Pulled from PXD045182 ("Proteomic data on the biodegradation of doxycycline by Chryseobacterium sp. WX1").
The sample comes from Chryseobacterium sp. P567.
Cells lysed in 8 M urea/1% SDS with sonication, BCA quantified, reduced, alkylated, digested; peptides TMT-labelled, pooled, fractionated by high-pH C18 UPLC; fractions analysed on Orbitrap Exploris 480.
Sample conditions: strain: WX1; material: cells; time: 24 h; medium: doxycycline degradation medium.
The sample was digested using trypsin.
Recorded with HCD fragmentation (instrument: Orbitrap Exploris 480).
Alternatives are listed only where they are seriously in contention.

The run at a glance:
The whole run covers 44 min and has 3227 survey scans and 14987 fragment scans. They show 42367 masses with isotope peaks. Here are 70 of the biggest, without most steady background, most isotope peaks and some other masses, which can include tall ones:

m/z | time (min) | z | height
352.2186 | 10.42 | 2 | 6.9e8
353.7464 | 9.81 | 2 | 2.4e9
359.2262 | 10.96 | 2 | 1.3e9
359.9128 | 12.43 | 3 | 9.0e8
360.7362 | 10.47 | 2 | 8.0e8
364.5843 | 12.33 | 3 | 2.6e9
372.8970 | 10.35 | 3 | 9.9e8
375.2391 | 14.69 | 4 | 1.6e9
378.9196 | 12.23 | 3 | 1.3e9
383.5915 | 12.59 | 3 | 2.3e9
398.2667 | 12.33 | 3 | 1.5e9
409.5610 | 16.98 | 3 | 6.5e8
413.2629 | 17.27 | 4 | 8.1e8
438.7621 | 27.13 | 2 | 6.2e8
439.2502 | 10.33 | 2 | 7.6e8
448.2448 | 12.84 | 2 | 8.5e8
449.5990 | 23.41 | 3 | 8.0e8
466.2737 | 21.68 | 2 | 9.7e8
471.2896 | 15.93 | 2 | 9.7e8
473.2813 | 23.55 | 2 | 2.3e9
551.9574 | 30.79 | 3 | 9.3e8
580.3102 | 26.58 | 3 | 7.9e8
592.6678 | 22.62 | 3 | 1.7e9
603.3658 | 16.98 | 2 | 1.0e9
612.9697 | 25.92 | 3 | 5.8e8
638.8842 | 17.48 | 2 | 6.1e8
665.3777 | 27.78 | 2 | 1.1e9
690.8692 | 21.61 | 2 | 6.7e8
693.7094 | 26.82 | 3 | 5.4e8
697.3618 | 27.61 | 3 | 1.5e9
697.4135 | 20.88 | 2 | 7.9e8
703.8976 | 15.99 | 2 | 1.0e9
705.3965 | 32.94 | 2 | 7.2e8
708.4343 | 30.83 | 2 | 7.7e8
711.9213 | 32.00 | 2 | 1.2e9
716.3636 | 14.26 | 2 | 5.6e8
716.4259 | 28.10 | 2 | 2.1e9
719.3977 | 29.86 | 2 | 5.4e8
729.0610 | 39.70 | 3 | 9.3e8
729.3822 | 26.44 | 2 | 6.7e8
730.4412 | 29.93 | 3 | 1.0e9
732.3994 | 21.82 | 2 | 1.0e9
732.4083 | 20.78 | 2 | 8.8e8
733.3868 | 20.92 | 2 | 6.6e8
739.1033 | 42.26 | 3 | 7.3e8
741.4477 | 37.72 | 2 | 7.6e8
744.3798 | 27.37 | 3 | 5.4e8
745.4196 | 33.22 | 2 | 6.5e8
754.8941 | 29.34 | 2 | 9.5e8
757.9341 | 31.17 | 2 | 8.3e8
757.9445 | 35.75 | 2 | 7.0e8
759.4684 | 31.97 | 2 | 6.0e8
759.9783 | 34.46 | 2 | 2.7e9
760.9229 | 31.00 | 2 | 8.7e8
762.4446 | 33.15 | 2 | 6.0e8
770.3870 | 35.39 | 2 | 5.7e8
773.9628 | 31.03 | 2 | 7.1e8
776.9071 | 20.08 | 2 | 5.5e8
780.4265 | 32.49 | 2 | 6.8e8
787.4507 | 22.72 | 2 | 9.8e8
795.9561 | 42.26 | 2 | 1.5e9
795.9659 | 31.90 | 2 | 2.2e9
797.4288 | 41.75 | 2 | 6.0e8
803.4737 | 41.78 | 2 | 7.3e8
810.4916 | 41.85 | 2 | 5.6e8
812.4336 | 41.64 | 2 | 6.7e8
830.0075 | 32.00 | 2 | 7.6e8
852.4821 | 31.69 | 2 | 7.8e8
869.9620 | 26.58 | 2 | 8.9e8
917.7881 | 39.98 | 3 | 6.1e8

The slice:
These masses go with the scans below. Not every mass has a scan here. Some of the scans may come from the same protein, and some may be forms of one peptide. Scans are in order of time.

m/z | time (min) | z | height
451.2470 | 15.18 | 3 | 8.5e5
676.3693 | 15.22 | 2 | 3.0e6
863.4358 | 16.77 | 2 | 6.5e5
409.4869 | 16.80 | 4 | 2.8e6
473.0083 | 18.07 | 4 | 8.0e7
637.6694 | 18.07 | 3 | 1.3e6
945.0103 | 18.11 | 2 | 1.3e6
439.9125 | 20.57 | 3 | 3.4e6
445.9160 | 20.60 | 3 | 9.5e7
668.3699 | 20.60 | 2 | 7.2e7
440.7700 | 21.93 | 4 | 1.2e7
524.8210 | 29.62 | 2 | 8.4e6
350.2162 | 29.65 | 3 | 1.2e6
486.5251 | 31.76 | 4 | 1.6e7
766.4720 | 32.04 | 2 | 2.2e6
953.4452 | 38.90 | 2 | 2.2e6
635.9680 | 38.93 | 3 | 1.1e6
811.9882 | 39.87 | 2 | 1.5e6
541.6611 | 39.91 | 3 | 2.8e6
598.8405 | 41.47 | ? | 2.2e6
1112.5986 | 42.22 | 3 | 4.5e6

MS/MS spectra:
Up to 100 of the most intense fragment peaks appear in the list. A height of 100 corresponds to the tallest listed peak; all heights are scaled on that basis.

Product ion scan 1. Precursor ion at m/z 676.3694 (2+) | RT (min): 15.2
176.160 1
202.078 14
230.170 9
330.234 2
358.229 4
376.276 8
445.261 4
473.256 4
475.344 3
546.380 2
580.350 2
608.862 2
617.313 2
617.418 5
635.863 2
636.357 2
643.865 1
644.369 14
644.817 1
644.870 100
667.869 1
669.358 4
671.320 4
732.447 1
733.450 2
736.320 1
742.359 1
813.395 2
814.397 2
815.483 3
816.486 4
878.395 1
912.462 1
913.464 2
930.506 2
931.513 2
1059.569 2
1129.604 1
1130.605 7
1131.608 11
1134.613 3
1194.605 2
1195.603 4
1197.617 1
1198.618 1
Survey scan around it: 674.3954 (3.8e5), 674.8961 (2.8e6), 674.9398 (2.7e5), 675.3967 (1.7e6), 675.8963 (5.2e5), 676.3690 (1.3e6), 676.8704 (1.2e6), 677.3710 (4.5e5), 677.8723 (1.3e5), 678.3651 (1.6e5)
Candidates:
* [+229.1629]-QDM[+15.9949]DAAVK[+229.1629]: 0.90
From: Ribosome-recycling factor (frr, A0A411DTN5, Chryseobacterium indologenes)
Matched peaks: y_1 at 376.276; y_2 at 475.344; y_3 at 546.380; y_4 at 617.418; y_5 at 732.447; b_1 at 358.229; b_2 at 473.256; y_6-CH4SO at 815.483; y_7-CH4SO at 930.506; b_4-CH4SO at 671.320; b_5-CH4SO at 742.359; b_6-CH4SO at 813.395; b_7-CH4SO at 912.462; a_1 at 330.234; a_2 at 445.261; precursor-CH4SO++ at 644.369; intact tag at 230.170

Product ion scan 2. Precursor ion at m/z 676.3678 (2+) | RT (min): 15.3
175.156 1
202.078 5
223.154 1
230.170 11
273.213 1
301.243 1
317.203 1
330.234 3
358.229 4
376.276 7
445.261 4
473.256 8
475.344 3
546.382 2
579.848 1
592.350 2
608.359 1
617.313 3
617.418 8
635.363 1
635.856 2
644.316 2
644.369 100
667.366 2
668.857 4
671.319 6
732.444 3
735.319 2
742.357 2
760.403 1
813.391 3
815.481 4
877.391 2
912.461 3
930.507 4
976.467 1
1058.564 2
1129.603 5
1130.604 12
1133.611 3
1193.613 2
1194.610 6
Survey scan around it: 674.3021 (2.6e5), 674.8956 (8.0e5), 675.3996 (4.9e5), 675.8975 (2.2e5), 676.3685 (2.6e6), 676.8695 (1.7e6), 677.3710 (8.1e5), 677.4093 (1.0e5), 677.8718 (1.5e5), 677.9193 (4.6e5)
The same precursor as scan 1 and at about the same time. The peaks in common include scan 1's b_1, b_2, y_1, y_2, y_3, y_4 and y_5.
Candidates:
* [+229.1629]-QDM[+15.9949]DAAVK[+229.1629]: 0.99
From: Ribosome-recycling factor (frr, A0A411DTN5, Chryseobacterium indologenes)
Matched peaks: y_1 at 376.276; y_2 at 475.344; y_3 at 546.382; y_4 at 617.418; y_5 at 732.444; b_1 at 358.229; b_2 at 473.256; b_4 at 735.319; b_6 at 877.391; b_7 at 976.467; y_6-CH4SO at 815.481; y_7-CH4SO at 930.507; b_4-CH4SO at 671.319; b_5-CH4SO at 742.357; b_6-CH4SO at 813.391; b_7-CH4SO at 912.461; a_1 at 330.234; a_2 at 445.261; precursor-CH4SO++ at 644.369; precursor-H2O++ at 667.366; intact tag at 230.170

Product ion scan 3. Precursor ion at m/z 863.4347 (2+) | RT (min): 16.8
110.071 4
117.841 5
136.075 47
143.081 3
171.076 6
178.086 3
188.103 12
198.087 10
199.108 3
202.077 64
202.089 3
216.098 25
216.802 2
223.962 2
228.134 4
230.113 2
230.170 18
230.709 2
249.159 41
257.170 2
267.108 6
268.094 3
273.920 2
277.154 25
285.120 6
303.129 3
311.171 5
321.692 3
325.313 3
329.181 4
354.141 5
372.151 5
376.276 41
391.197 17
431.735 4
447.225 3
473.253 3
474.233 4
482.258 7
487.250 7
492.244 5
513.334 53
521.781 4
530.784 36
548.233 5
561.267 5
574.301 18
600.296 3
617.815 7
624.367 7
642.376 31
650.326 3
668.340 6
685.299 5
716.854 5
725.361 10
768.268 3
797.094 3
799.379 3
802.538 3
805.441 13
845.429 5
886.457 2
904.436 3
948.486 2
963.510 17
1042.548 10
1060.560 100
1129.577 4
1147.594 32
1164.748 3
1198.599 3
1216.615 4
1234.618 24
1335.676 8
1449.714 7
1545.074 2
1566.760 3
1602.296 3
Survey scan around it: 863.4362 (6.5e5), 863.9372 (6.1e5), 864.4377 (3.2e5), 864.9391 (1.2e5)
Candidates:
* YLNTSSPTGYEHK[+229.1629]: 0.99
From: M42 family peptidase (EU348_21195, A0A411DT69, Chryseobacterium indologenes)
Matched peaks: y_1 at 376.276; y_2 at 513.334; y_3 at 642.376; y_4 at 805.441; y_6 at 963.510; y_6++ at 482.258; y_7 at 1060.560; y_7++ at 530.784; y_8 at 1147.594; y_8++ at 574.301; y_9 at 1234.618; y_9++ at 617.815; y_10 at 1335.676; y_10++ at 668.340; y_11 at 1449.714; y_11++ at 725.361; b_2 at 277.154; b_3 at 391.197; b_4 at 492.244; y_3-H2O at 624.367; y_5-NH3 at 845.429; y_6-H2O++ at 473.253; y_7-H2O at 1042.548; y_7-H2O++ at 521.781; y_8-H2O at 1129.577; y_9-H2O at 1216.615; y_11-NH3++ at 716.854; b_4-H2O at 474.233; b_5-H2O at 561.267; a_2 at 249.159; internal NT-CO at 188.103; internal NT-H2O at 198.087; internal PT at 199.108; internal NT at 216.098; internal LN at 228.134; internal EH at 267.108; internal NTS-H2O at 285.120; internal NTS at 303.129; internal LNT-H2O at 311.171; internal LNT at 329.181; internal PTGYE at 548.233; H immonium at 110.071; Y immonium at 136.075; intact tag at 230.170

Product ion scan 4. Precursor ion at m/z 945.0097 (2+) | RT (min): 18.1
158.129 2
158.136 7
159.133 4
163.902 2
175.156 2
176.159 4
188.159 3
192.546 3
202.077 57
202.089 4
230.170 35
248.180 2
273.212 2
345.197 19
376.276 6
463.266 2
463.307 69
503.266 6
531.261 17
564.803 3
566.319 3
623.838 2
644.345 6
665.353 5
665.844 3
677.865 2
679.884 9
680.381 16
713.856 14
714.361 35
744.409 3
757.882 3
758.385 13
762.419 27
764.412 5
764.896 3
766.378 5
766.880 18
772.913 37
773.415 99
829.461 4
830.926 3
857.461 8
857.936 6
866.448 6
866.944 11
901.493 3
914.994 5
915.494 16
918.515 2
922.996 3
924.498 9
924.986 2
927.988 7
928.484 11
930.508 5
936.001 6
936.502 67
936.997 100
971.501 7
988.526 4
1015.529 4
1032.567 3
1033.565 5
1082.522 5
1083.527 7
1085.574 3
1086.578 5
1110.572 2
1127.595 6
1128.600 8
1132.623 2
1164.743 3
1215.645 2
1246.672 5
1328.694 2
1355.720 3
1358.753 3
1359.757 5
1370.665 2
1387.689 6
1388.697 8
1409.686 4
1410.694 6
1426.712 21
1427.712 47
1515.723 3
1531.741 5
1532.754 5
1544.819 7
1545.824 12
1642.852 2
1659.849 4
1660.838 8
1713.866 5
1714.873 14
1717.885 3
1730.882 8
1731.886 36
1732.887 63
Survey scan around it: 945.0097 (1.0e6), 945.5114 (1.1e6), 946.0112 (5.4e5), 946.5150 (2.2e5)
Candidates:
* [+229.1629]-DGELNVNRPSDSK[+229.1629]: 0.99
From: Large ribosomal subunit protein uL6 (rplF, A0A1Z3W7M0, Chryseobacterium indologenes)
Matched peaks: y_1 at 376.276; y_2 at 463.307; y_5 at 762.419; y_6 at 918.515; y_7 at 1032.567; y_8++ at 566.319; y_10 at 1358.753; y_10++ at 679.884; y_11++ at 744.409; y_12 at 1544.819; y_12++ at 772.913; b_1 at 345.197; b_3 at 531.261; b_4 at 644.345; b_5 at 758.385; b_6 at 857.461; b_7 at 971.501; b_8 at 1127.595; b_11 at 1426.712; b_11++ at 713.856; y_6-NH3 at 901.493; y_7-NH3 at 1015.529; y_12-NH3++ at 764.412; b_8-NH3 at 1110.572; b_11-NH3 at 1409.686; a_3 at 503.266; a_6 at 829.461; precursor-H2O++ at 936.001; precursor-NH3++ at 936.502; intact tag at 230.170; precursor-NH3++ isotope at 936.997; b_8 isotope at 1128.600; b_11-NH3 isotope at 1410.694; y_12 isotope at 1545.824

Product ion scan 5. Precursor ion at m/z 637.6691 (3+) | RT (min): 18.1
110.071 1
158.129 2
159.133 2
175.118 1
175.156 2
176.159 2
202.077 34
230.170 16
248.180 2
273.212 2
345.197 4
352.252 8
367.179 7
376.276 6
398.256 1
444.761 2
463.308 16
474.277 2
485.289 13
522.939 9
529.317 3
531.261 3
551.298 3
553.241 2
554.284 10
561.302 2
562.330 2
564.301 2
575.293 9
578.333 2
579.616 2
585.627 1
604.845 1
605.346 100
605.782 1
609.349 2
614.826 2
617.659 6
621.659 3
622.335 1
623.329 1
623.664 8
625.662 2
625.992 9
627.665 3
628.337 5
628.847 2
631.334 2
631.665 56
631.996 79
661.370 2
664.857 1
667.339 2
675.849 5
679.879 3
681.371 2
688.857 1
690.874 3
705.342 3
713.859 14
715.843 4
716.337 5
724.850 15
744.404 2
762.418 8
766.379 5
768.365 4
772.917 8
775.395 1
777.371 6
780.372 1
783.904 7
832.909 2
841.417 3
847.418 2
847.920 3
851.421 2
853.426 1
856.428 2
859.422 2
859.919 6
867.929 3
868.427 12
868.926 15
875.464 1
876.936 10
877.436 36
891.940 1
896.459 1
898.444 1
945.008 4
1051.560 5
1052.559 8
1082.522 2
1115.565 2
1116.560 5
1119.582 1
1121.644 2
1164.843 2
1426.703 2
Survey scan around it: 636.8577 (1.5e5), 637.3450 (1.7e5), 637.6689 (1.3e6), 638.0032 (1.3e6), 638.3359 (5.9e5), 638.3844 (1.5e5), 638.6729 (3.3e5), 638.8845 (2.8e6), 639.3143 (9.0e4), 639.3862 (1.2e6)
Compared with scan 4, the neutral mass is about 21.98 Da heavier. The peaks in common include scan 4's y_1, y_2, y_5, y_10++, y_11++ and y_12++. Shifted by that mass, divided by the ion's charge: that scan's b_1 to 367.179, b_3 to 553.241, b_5 to 780.372, b_11++ to 724.850.
Candidates:
* [+229.1629]-DGELNVNRPSDSK[+229.1629] + a sodium ion in place of a proton (+21.982 Da) (site open): 0.90
From: Large ribosomal subunit protein uL6 (rplF, A0A1Z3W7M0, Chryseobacterium indologenes)
Matched peaks: y_1 at 376.276; y_2 at 463.308; y_3 at 578.333; y_5 at 762.418; y_10++ at 679.879; y_11++ at 744.404; y_12++ at 772.917; b_1 at 367.179; b_3 at 553.241; b_5 at 780.372; b_8++ at 575.293; b_10++ at 667.339; b_11++ at 724.850; b_12++ at 768.365; y_3-NH3 at 561.302; b_11-H2O++ at 715.843; b_11-NH3++ at 716.337; precursor-H2O+++ at 631.665; precursor-NH3+++ at 631.996; intact tag at 230.170

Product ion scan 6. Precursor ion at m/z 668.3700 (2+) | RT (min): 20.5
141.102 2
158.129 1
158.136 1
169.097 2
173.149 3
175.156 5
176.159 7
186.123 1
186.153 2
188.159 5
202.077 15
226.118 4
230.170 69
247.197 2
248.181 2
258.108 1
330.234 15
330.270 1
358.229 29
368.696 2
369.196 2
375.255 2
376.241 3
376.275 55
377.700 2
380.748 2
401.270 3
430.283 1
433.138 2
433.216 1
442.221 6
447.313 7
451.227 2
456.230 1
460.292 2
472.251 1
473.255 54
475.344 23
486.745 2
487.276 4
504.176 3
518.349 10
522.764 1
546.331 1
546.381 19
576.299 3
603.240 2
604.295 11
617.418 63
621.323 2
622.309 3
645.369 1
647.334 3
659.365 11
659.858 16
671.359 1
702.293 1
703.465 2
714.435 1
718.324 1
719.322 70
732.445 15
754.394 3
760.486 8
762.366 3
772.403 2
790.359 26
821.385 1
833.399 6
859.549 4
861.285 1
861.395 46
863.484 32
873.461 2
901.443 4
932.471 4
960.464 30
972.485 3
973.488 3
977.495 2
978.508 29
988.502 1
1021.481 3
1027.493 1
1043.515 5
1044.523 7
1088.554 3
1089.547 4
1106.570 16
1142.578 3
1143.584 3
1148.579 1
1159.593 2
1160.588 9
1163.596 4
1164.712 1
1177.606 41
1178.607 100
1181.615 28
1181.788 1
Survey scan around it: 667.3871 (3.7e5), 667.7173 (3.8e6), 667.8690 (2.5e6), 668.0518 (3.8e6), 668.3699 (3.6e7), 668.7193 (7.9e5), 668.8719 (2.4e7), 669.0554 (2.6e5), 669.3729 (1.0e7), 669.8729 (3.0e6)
Relative to scan 2, this peptide measures about 16.00 Da lighter. Shared peaks include scan 2's b_1, b_2, y_1, y_2, y_3, y_4 and y_5. Shifted by that mass: that scan's b_4 to 719.322, b_6 to 861.395, b_7 to 960.464.
Candidates:
* [+229.1629]-QDMDAAVK[+229.1629]: 0.99
From: Ribosome-recycling factor (frr, A0A411DTN5, Chryseobacterium indologenes)
Matched peaks: y_1 at 376.275; y_2 at 475.344; y_3 at 546.381; y_4 at 617.418; y_5 at 732.445; y_6 at 863.484; y_7 at 978.508; b_1 at 358.229; b_2 at 473.255; b_3 at 604.295; b_4 at 719.322; b_5 at 790.359; b_6 at 861.395; b_7 at 960.464; y_5-H2O at 714.435; b_2-NH3 at 456.230; b_4-NH3 at 702.293; a_1 at 330.234; a_3 at 576.299; a_5 at 762.366; a_6 at 833.399; a_7 at 932.471; precursor-H2O++ at 659.365; precursor-NH3++ at 659.858; internal DAA at 258.108; internal DMDA at 433.138; intact tag at 230.170

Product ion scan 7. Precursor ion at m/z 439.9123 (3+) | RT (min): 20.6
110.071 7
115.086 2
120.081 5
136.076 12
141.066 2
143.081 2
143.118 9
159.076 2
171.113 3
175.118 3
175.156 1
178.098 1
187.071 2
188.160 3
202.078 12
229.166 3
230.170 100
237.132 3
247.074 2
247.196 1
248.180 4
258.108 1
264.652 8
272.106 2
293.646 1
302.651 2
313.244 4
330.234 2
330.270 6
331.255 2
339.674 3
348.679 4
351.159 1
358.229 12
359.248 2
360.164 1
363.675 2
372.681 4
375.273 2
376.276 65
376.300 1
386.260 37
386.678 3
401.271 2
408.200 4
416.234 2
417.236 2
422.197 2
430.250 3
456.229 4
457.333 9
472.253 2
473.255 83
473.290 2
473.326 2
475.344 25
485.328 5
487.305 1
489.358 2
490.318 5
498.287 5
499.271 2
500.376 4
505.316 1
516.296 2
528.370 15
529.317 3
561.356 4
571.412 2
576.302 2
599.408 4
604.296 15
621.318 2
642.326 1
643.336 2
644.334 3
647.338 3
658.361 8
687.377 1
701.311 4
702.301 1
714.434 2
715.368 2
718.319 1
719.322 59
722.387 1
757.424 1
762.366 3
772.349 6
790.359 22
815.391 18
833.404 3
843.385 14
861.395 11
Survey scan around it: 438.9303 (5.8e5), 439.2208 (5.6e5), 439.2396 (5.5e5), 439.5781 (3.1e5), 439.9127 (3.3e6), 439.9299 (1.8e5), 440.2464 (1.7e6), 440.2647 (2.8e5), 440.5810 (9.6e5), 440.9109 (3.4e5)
Candidates: unidentified

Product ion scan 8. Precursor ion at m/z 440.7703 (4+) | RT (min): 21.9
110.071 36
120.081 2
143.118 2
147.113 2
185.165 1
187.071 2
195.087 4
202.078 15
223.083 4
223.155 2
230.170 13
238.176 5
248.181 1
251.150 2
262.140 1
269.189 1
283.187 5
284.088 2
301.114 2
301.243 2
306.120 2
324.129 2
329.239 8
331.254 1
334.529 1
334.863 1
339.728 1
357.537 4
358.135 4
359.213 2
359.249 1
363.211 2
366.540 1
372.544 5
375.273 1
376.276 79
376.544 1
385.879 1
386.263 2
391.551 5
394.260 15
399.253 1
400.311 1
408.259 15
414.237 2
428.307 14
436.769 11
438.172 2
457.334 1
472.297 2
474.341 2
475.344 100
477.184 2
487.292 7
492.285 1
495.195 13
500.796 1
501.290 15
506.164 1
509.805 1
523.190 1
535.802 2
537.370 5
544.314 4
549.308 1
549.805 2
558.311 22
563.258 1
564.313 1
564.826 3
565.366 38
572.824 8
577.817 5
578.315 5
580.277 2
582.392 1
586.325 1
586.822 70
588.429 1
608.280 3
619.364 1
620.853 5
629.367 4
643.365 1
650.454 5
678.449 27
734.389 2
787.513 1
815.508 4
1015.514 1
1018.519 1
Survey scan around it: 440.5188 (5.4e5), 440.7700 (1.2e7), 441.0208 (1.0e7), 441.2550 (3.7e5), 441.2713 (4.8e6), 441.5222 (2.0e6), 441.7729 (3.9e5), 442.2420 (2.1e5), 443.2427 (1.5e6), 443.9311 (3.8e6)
Candidates:
* [+229.1629]-VVHIHGENGIVK[+229.1629]: 0.99
From: M42 family peptidase (EU348_21195, A0A411DT69, Chryseobacterium indologenes)
Matched peaks: y_1 at 376.276; y_2 at 475.344; y_2++ at 238.176; y_3 at 588.429; b_1 at 329.239; b_2 at 428.307; b_3 at 565.366; b_3++ at 283.187; b_4 at 678.449; b_4++ at 339.728; b_5 at 815.508; b_5++ at 408.259; b_6++ at 436.769; b_7++ at 501.290; b_7+++ at 334.529; b_8++ at 558.311; b_8+++ at 372.544; b_9++ at 586.822; b_9+++ at 391.551; b_10++ at 643.365; y_1-NH3 at 359.249; y_2-H2O at 457.334; b_5-H2O++ at 399.253; b_7-H2O++ at 492.285; b_8-H2O++ at 549.308; b_9-H2O++ at 577.817; b_9-NH3++ at 578.315; a_1 at 301.243; a_2 at 400.311; a_3 at 537.370; a_4 at 650.454; a_5 at 787.513; internal GE at 187.071; internal HG at 195.087; internal HI-CO at 223.155; internal HI at 251.150; internal GEN at 301.114; internal HGE-H2O at 306.120; internal HGE at 324.129; internal GENG at 358.135; internal HGEN at 438.172; H immonium at 110.071; intact tag at 230.170; b_7+++ isotope at 334.863

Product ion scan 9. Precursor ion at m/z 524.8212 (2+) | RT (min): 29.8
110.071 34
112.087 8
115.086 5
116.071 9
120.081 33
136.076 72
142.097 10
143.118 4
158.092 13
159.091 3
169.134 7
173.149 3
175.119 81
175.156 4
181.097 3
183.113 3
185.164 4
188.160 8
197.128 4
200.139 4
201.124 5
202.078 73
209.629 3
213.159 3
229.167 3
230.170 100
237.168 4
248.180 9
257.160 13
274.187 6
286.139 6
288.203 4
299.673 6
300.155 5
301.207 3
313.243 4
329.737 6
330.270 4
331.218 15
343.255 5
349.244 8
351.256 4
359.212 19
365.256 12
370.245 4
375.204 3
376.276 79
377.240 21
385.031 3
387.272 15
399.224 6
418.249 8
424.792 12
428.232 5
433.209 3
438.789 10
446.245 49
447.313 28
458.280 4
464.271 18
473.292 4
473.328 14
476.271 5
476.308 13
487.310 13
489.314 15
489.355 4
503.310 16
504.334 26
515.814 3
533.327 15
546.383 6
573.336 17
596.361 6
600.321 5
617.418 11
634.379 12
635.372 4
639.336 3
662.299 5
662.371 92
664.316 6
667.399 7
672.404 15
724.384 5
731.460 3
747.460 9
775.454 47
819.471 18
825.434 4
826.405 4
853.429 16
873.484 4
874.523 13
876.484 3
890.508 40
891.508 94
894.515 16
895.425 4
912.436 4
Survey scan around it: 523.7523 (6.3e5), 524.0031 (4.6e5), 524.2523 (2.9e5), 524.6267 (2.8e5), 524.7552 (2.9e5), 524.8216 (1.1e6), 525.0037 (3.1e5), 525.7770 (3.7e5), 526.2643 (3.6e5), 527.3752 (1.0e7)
Candidates:
* [+229.1629]-FVGEIVR: 0.98
From: Large ribosomal subunit protein uL6 (rplF, A0A1Z3W7M0, Chryseobacterium indologenes)
Matched peaks: y_1 at 175.119; y_2 at 274.187; y_3 at 387.272; y_5 at 573.336; y_6 at 672.404; b_1 at 377.240; b_2 at 476.308; b_3 at 533.327; b_4 at 662.371; b_5 at 775.454; b_6 at 874.523; y_1-NH3 at 158.092; y_2-NH3 at 257.160; y_3-NH3 at 370.245; a_1 at 349.244; a_4 at 634.379; a_5 at 747.460; precursor-H2O++ at 515.814; internal VGE at 286.139; internal GEI at 300.155; internal VGEI at 399.224; R-NH3 immonium at 112.087; F immonium at 120.081; intact tag at 230.170

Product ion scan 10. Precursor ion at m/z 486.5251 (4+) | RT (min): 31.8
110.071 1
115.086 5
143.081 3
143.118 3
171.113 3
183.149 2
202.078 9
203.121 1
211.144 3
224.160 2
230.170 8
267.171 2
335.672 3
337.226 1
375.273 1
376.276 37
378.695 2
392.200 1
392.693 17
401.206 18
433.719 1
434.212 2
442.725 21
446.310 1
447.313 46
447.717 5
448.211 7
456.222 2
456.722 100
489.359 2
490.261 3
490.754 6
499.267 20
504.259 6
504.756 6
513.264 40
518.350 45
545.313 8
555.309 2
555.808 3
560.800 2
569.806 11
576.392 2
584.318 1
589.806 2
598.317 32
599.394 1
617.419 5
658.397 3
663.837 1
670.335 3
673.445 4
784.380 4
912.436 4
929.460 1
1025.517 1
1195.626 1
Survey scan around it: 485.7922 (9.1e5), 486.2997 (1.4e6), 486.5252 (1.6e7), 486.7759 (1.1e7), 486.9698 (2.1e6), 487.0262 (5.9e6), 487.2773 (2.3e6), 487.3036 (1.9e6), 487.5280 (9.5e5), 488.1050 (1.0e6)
Candidates:
* [+229.1629]-TSHDNQLLGMVAAK[+229.1629]: 0.99
From: Large ribosomal subunit protein uL6 (rplF, A0A1Z3W7M0, Chryseobacterium indologenes)
Matched peaks: y_1 at 376.276; y_2 at 447.313; y_2++ at 224.160; y_3 at 518.350; y_4 at 617.419; b_3 at 555.309; b_4 at 670.335; b_4++ at 335.672; b_5 at 784.380; b_5++ at 392.693; b_6 at 912.436; b_6++ at 456.722; b_7 at 1025.517; b_7++ at 513.264; b_8++ at 569.806; b_9 at 1195.626; b_9++ at 598.317; b_10++ at 663.837; b_6-H2O++ at 447.717; b_6-NH3++ at 448.211; b_7-H2O++ at 504.259; b_7-NH3++ at 504.756; b_8-H2O++ at 560.800; b_9-NH3++ at 589.806; internal AA-CO at 115.086; internal AA at 143.081; internal LG-CO at 143.118; internal LG at 171.113; H immonium at 110.071; intact tag at 230.170

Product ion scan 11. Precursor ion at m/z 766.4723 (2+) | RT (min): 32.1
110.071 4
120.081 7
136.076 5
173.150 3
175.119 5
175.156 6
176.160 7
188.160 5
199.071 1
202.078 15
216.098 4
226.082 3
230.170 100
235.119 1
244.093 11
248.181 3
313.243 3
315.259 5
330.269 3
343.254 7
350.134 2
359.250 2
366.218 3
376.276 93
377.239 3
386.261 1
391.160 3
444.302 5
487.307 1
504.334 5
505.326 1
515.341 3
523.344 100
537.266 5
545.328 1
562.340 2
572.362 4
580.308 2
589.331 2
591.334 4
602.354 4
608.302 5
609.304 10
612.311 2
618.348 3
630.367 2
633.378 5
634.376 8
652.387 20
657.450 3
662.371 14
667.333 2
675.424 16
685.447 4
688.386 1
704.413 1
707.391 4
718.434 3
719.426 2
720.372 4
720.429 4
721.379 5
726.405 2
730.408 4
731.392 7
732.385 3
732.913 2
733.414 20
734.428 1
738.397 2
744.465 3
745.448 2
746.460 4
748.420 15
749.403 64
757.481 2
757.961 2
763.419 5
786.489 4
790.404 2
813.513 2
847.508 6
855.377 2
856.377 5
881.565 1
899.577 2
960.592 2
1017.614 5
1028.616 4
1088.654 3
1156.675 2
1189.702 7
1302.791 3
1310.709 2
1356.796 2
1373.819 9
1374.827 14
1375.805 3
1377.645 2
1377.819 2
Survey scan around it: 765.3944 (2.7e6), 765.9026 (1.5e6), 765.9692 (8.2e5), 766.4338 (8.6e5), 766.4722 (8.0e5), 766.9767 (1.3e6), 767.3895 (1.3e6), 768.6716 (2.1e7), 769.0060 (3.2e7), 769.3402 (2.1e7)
Candidates:
* [+229.1629]-LTAGITIEQK[+229.1629]: 0.90
From: Large ribosomal subunit protein uL6 (rplF, A0A1Z3W7M0, Chryseobacterium indologenes)
Matched peaks: y_1 at 376.276; y_2 at 504.334; y_3 at 633.378; y_4 at 746.460; y_5 at 847.508; y_6 at 960.592; y_7 at 1017.614; y_8 at 1088.654; y_9 at 1189.702; b_1 at 343.254; b_2 at 444.302; b_3 at 515.341; b_4 at 572.362; b_5 at 685.447; b_6 at 786.489; b_7 at 899.577; b_8 at 1028.616; b_9 at 1156.675; y_1-NH3 at 359.250; y_2-NH3 at 487.307; b_7-H2O at 881.565; a_1 at 315.259; a_5 at 657.450; precursor-NH3++ at 757.961; intact tag at 230.170

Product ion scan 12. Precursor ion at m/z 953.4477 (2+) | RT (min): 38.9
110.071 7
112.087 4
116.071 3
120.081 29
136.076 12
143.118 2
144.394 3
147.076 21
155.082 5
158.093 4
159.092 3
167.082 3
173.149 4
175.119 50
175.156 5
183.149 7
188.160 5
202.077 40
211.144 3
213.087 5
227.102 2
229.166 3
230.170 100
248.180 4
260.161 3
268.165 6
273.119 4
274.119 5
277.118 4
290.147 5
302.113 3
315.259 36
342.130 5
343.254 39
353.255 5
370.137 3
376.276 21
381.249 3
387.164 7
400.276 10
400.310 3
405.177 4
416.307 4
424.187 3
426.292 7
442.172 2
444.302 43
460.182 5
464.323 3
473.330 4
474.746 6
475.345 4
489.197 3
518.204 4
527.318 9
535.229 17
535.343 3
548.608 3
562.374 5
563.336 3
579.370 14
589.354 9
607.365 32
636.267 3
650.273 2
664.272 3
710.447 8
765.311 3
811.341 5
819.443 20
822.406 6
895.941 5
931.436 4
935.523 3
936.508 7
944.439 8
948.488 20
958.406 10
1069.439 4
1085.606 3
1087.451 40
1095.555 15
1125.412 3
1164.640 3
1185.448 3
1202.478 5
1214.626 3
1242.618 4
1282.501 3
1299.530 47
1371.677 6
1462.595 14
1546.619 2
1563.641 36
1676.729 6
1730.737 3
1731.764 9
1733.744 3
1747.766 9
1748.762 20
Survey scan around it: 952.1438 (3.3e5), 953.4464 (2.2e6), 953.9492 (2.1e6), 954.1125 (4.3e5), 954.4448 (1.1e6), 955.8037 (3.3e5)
Candidates:
* [+229.1629]-ITYPDEFFEMNDR: 0.99
From: M42 family peptidase (EU348_21195, A0A411DT69, Chryseobacterium indologenes)
Matched peaks: y_1 at 175.119; y_2 at 290.147; y_4 at 535.229; y_5 at 664.272; y_6 at 811.341; y_7 at 958.406; y_8 at 1087.451; y_9 at 1202.478; y_10 at 1299.530; y_10++ at 650.273; y_11 at 1462.595; y_12 at 1563.641; b_1 at 343.254; b_2 at 444.302; b_3 at 607.365; b_5 at 819.443; b_6 at 948.488; b_7 at 1095.555; b_8 at 1242.618; b_9 at 1371.677; b_12 at 1731.764; y_1-NH3 at 158.093; y_2-NH3 at 273.119; y_3-NH3 at 387.164; y_4-NH3 at 518.204; y_8-H2O at 1069.439; y_9-NH3 at 1185.448; y_10-NH3 at 1282.501; y_12-NH3 at 1546.619; b_2-H2O at 426.292; b_3-H2O at 589.354; a_1 at 315.259; a_2 at 416.307; a_3 at 579.370; a_8 at 1214.626; precursor-H2O++ at 944.439; internal PD at 213.087; internal EF at 277.118; internal PDE at 342.130; internal EFF at 424.187; internal PDEF at 489.197; internal PDEFF at 636.267; internal PDEFFE at 765.311; R-NH3 immonium at 112.087; F immonium at 120.081; Y immonium at 136.076; intact tag at 230.170

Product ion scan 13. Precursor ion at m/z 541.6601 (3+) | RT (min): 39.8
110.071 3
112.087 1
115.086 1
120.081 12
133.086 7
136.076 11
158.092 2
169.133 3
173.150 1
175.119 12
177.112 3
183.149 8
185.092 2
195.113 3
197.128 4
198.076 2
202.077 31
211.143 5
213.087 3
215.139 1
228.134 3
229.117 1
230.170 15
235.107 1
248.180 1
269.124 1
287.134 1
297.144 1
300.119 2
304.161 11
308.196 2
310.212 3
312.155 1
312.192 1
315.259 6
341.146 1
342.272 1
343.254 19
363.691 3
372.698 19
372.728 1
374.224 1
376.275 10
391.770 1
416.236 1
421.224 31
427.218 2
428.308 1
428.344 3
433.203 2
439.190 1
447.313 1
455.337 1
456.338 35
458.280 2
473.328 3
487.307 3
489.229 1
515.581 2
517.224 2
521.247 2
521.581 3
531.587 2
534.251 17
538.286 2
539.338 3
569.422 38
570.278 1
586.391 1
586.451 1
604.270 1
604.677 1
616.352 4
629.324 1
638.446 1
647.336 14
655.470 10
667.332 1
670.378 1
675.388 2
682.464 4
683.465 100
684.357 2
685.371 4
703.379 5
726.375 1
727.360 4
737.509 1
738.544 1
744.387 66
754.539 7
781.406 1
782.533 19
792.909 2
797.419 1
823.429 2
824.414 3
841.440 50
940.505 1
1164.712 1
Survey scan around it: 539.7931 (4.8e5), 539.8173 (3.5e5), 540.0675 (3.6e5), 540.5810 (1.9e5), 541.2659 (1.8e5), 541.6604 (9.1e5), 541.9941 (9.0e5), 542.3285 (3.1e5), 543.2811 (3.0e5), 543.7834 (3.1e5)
Candidates:
* [+229.1629]-IILNVPPLTEER: 0.99
From: Ribosome-recycling factor (frr, A0A411DTN5, Chryseobacterium indologenes)
Matched peaks: y_1 at 175.119; y_2 at 304.161; y_3 at 433.203; y_4 at 534.251; y_5 at 647.336; y_6 at 744.387; y_6++ at 372.698; y_7 at 841.440; y_7++ at 421.224; y_8 at 940.505; b_1 at 343.254; b_2 at 456.338; b_3 at 569.422; b_4 at 683.465; b_5 at 782.533; y_1-NH3 at 158.092; y_2-NH3 at 287.134; y_4-NH3 at 517.224; y_5-H2O at 629.324; y_6-H2O at 726.375; y_6-NH3 at 727.360; y_6-H2O++ at 363.691; y_7-H2O at 823.429; y_7-NH3 at 824.414; a_1 at 315.259; a_2 at 428.344; a_4 at 655.470; a_5 at 754.539; internal VP-CO at 169.133; internal PL-CO at 183.149; internal PP at 195.113; internal VP at 197.128; internal PL at 211.143; internal LT at 215.139; internal LN at 228.134; internal PPL at 308.196; internal PLT at 312.192; internal PPLTE at 538.286; internal PLTEE at 570.278; internal PPLTEE at 667.332; R-NH3 immonium at 112.087; intact tag at 230.170

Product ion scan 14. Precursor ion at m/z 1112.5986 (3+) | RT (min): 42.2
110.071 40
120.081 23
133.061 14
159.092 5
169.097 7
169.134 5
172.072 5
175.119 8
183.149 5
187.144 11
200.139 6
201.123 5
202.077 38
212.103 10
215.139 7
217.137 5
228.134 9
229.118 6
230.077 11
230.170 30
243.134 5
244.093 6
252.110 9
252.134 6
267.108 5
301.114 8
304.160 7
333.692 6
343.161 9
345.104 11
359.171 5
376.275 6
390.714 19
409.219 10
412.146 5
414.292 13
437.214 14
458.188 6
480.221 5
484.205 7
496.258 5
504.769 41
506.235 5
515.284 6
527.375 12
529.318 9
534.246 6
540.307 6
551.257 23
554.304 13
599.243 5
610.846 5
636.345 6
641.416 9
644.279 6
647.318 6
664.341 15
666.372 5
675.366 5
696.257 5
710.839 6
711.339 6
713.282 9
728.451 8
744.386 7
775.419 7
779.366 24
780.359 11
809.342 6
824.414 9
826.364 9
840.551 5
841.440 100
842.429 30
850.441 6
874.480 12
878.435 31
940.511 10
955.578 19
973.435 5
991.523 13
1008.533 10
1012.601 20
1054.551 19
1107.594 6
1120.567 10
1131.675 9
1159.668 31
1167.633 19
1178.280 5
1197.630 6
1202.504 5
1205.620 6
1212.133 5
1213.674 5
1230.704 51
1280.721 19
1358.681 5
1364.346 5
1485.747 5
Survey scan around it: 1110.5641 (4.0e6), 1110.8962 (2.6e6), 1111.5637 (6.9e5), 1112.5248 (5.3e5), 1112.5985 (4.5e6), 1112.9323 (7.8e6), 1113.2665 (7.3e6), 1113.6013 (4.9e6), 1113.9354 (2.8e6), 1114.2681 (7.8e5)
Relative to scan 13, this peptide measures about 1712.82 Da heavier. The peaks in common include that scan's y_1, y_2, y_4, y_6, y_7 and y_8.
Candidates:
* [+229.1629]-AIINSNLGFAPSNNGENIILNVPPLTEER: 0.99
From: Ribosome-recycling factor (frr, A0A411DTN5, Chryseobacterium indologenes)
Matched peaks: y_1 at 175.119; y_2 at 304.160; y_4 at 534.246; y_6 at 744.386; y_7 at 841.440; y_8 at 940.511; y_9 at 1054.551; y_10 at 1167.633; y_11 at 1280.721; b_2 at 414.292; b_3 at 527.375; b_4 at 641.416; b_5 at 728.451; b_7 at 955.578; b_8 at 1012.601; b_9 at 1159.668; b_10 at 1230.704; y_7-NH3 at 824.414; b_10-NH3 at 1213.674; a_9 at 1131.675; internal NGE at 301.114; internal PSNNGE at 599.243; F immonium at 120.081; intact tag at 230.170

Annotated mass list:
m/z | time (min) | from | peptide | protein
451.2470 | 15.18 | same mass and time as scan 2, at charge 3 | [+229.1629]-QDM[+15.9949]DAAVK[+229.1629] | frr
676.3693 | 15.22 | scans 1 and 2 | [+229.1629]-QDM[+15.9949]DAAVK[+229.1629] | frr
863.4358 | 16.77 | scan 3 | YLNTSSPTGYEHK[+229.1629] | M42 family peptidase (A0A411DT69)
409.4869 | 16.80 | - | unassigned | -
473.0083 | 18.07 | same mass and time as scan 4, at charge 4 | [+229.1629]-DGELNVNRPSDSK[+229.1629] | rplF
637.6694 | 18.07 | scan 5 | [+229.1629]-DGELNVNRPSDSK[+229.1629] with a sodium ion in place of a proton (+21.982 Da) (unlocalised) | rplF
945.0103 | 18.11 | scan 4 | [+229.1629]-DGELNVNRPSDSK[+229.1629] | rplF
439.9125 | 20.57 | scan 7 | unassigned | -
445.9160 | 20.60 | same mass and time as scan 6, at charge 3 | [+229.1629]-QDMDAAVK[+229.1629] | frr
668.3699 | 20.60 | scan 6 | [+229.1629]-QDMDAAVK[+229.1629] | frr
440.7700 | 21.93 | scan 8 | [+229.1629]-VVHIHGENGIVK[+229.1629] | M42 family peptidase (A0A411DT69)
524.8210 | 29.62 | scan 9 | [+229.1629]-FVGEIVR | rplF
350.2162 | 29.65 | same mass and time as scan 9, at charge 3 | [+229.1629]-FVGEIVR | rplF
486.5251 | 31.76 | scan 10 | [+229.1629]-TSHDNQLLGMVAAK[+229.1629] | rplF
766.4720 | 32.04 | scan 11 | [+229.1629]-LTAGITIEQK[+229.1629] | rplF
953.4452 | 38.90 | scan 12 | [+229.1629]-ITYPDEFFEMNDR | M42 family peptidase (A0A411DT69)
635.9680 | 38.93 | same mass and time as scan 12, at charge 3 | [+229.1629]-ITYPDEFFEMNDR | M42 family peptidase (A0A411DT69)
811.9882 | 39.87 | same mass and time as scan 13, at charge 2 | [+229.1629]-IILNVPPLTEER | frr
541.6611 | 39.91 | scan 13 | [+229.1629]-IILNVPPLTEER | frr
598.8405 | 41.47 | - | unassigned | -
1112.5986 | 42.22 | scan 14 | [+229.1629]-AIINSNLGFAPSNNGENIILNVPPLTEER | frr

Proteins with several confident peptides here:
- Scans 1, 2, 6, 13 and 14: 3 peptides of Ribosome-recycling factor (frr, A0A411DTN5, Chryseobacterium indologenes). These scans cover residues 13-20 and 83-111 of its 184 residues.
- Scans 3, 8 and 12: 3 peptides of M42 family peptidase (EU348_21195, A0A411DT69, Chryseobacterium indologenes). These scans cover residues 14-26, 101-112 and 159-171 of its 357 residues.
- Scans 4, 5, 9, 10 and 11: 4 peptides of Large ribosomal subunit protein uL6 (rplF, A0A1Z3W7M0, Chryseobacterium indologenes). These scans cover residues 37-59, 138-151 and 168-174 of its 181 residues.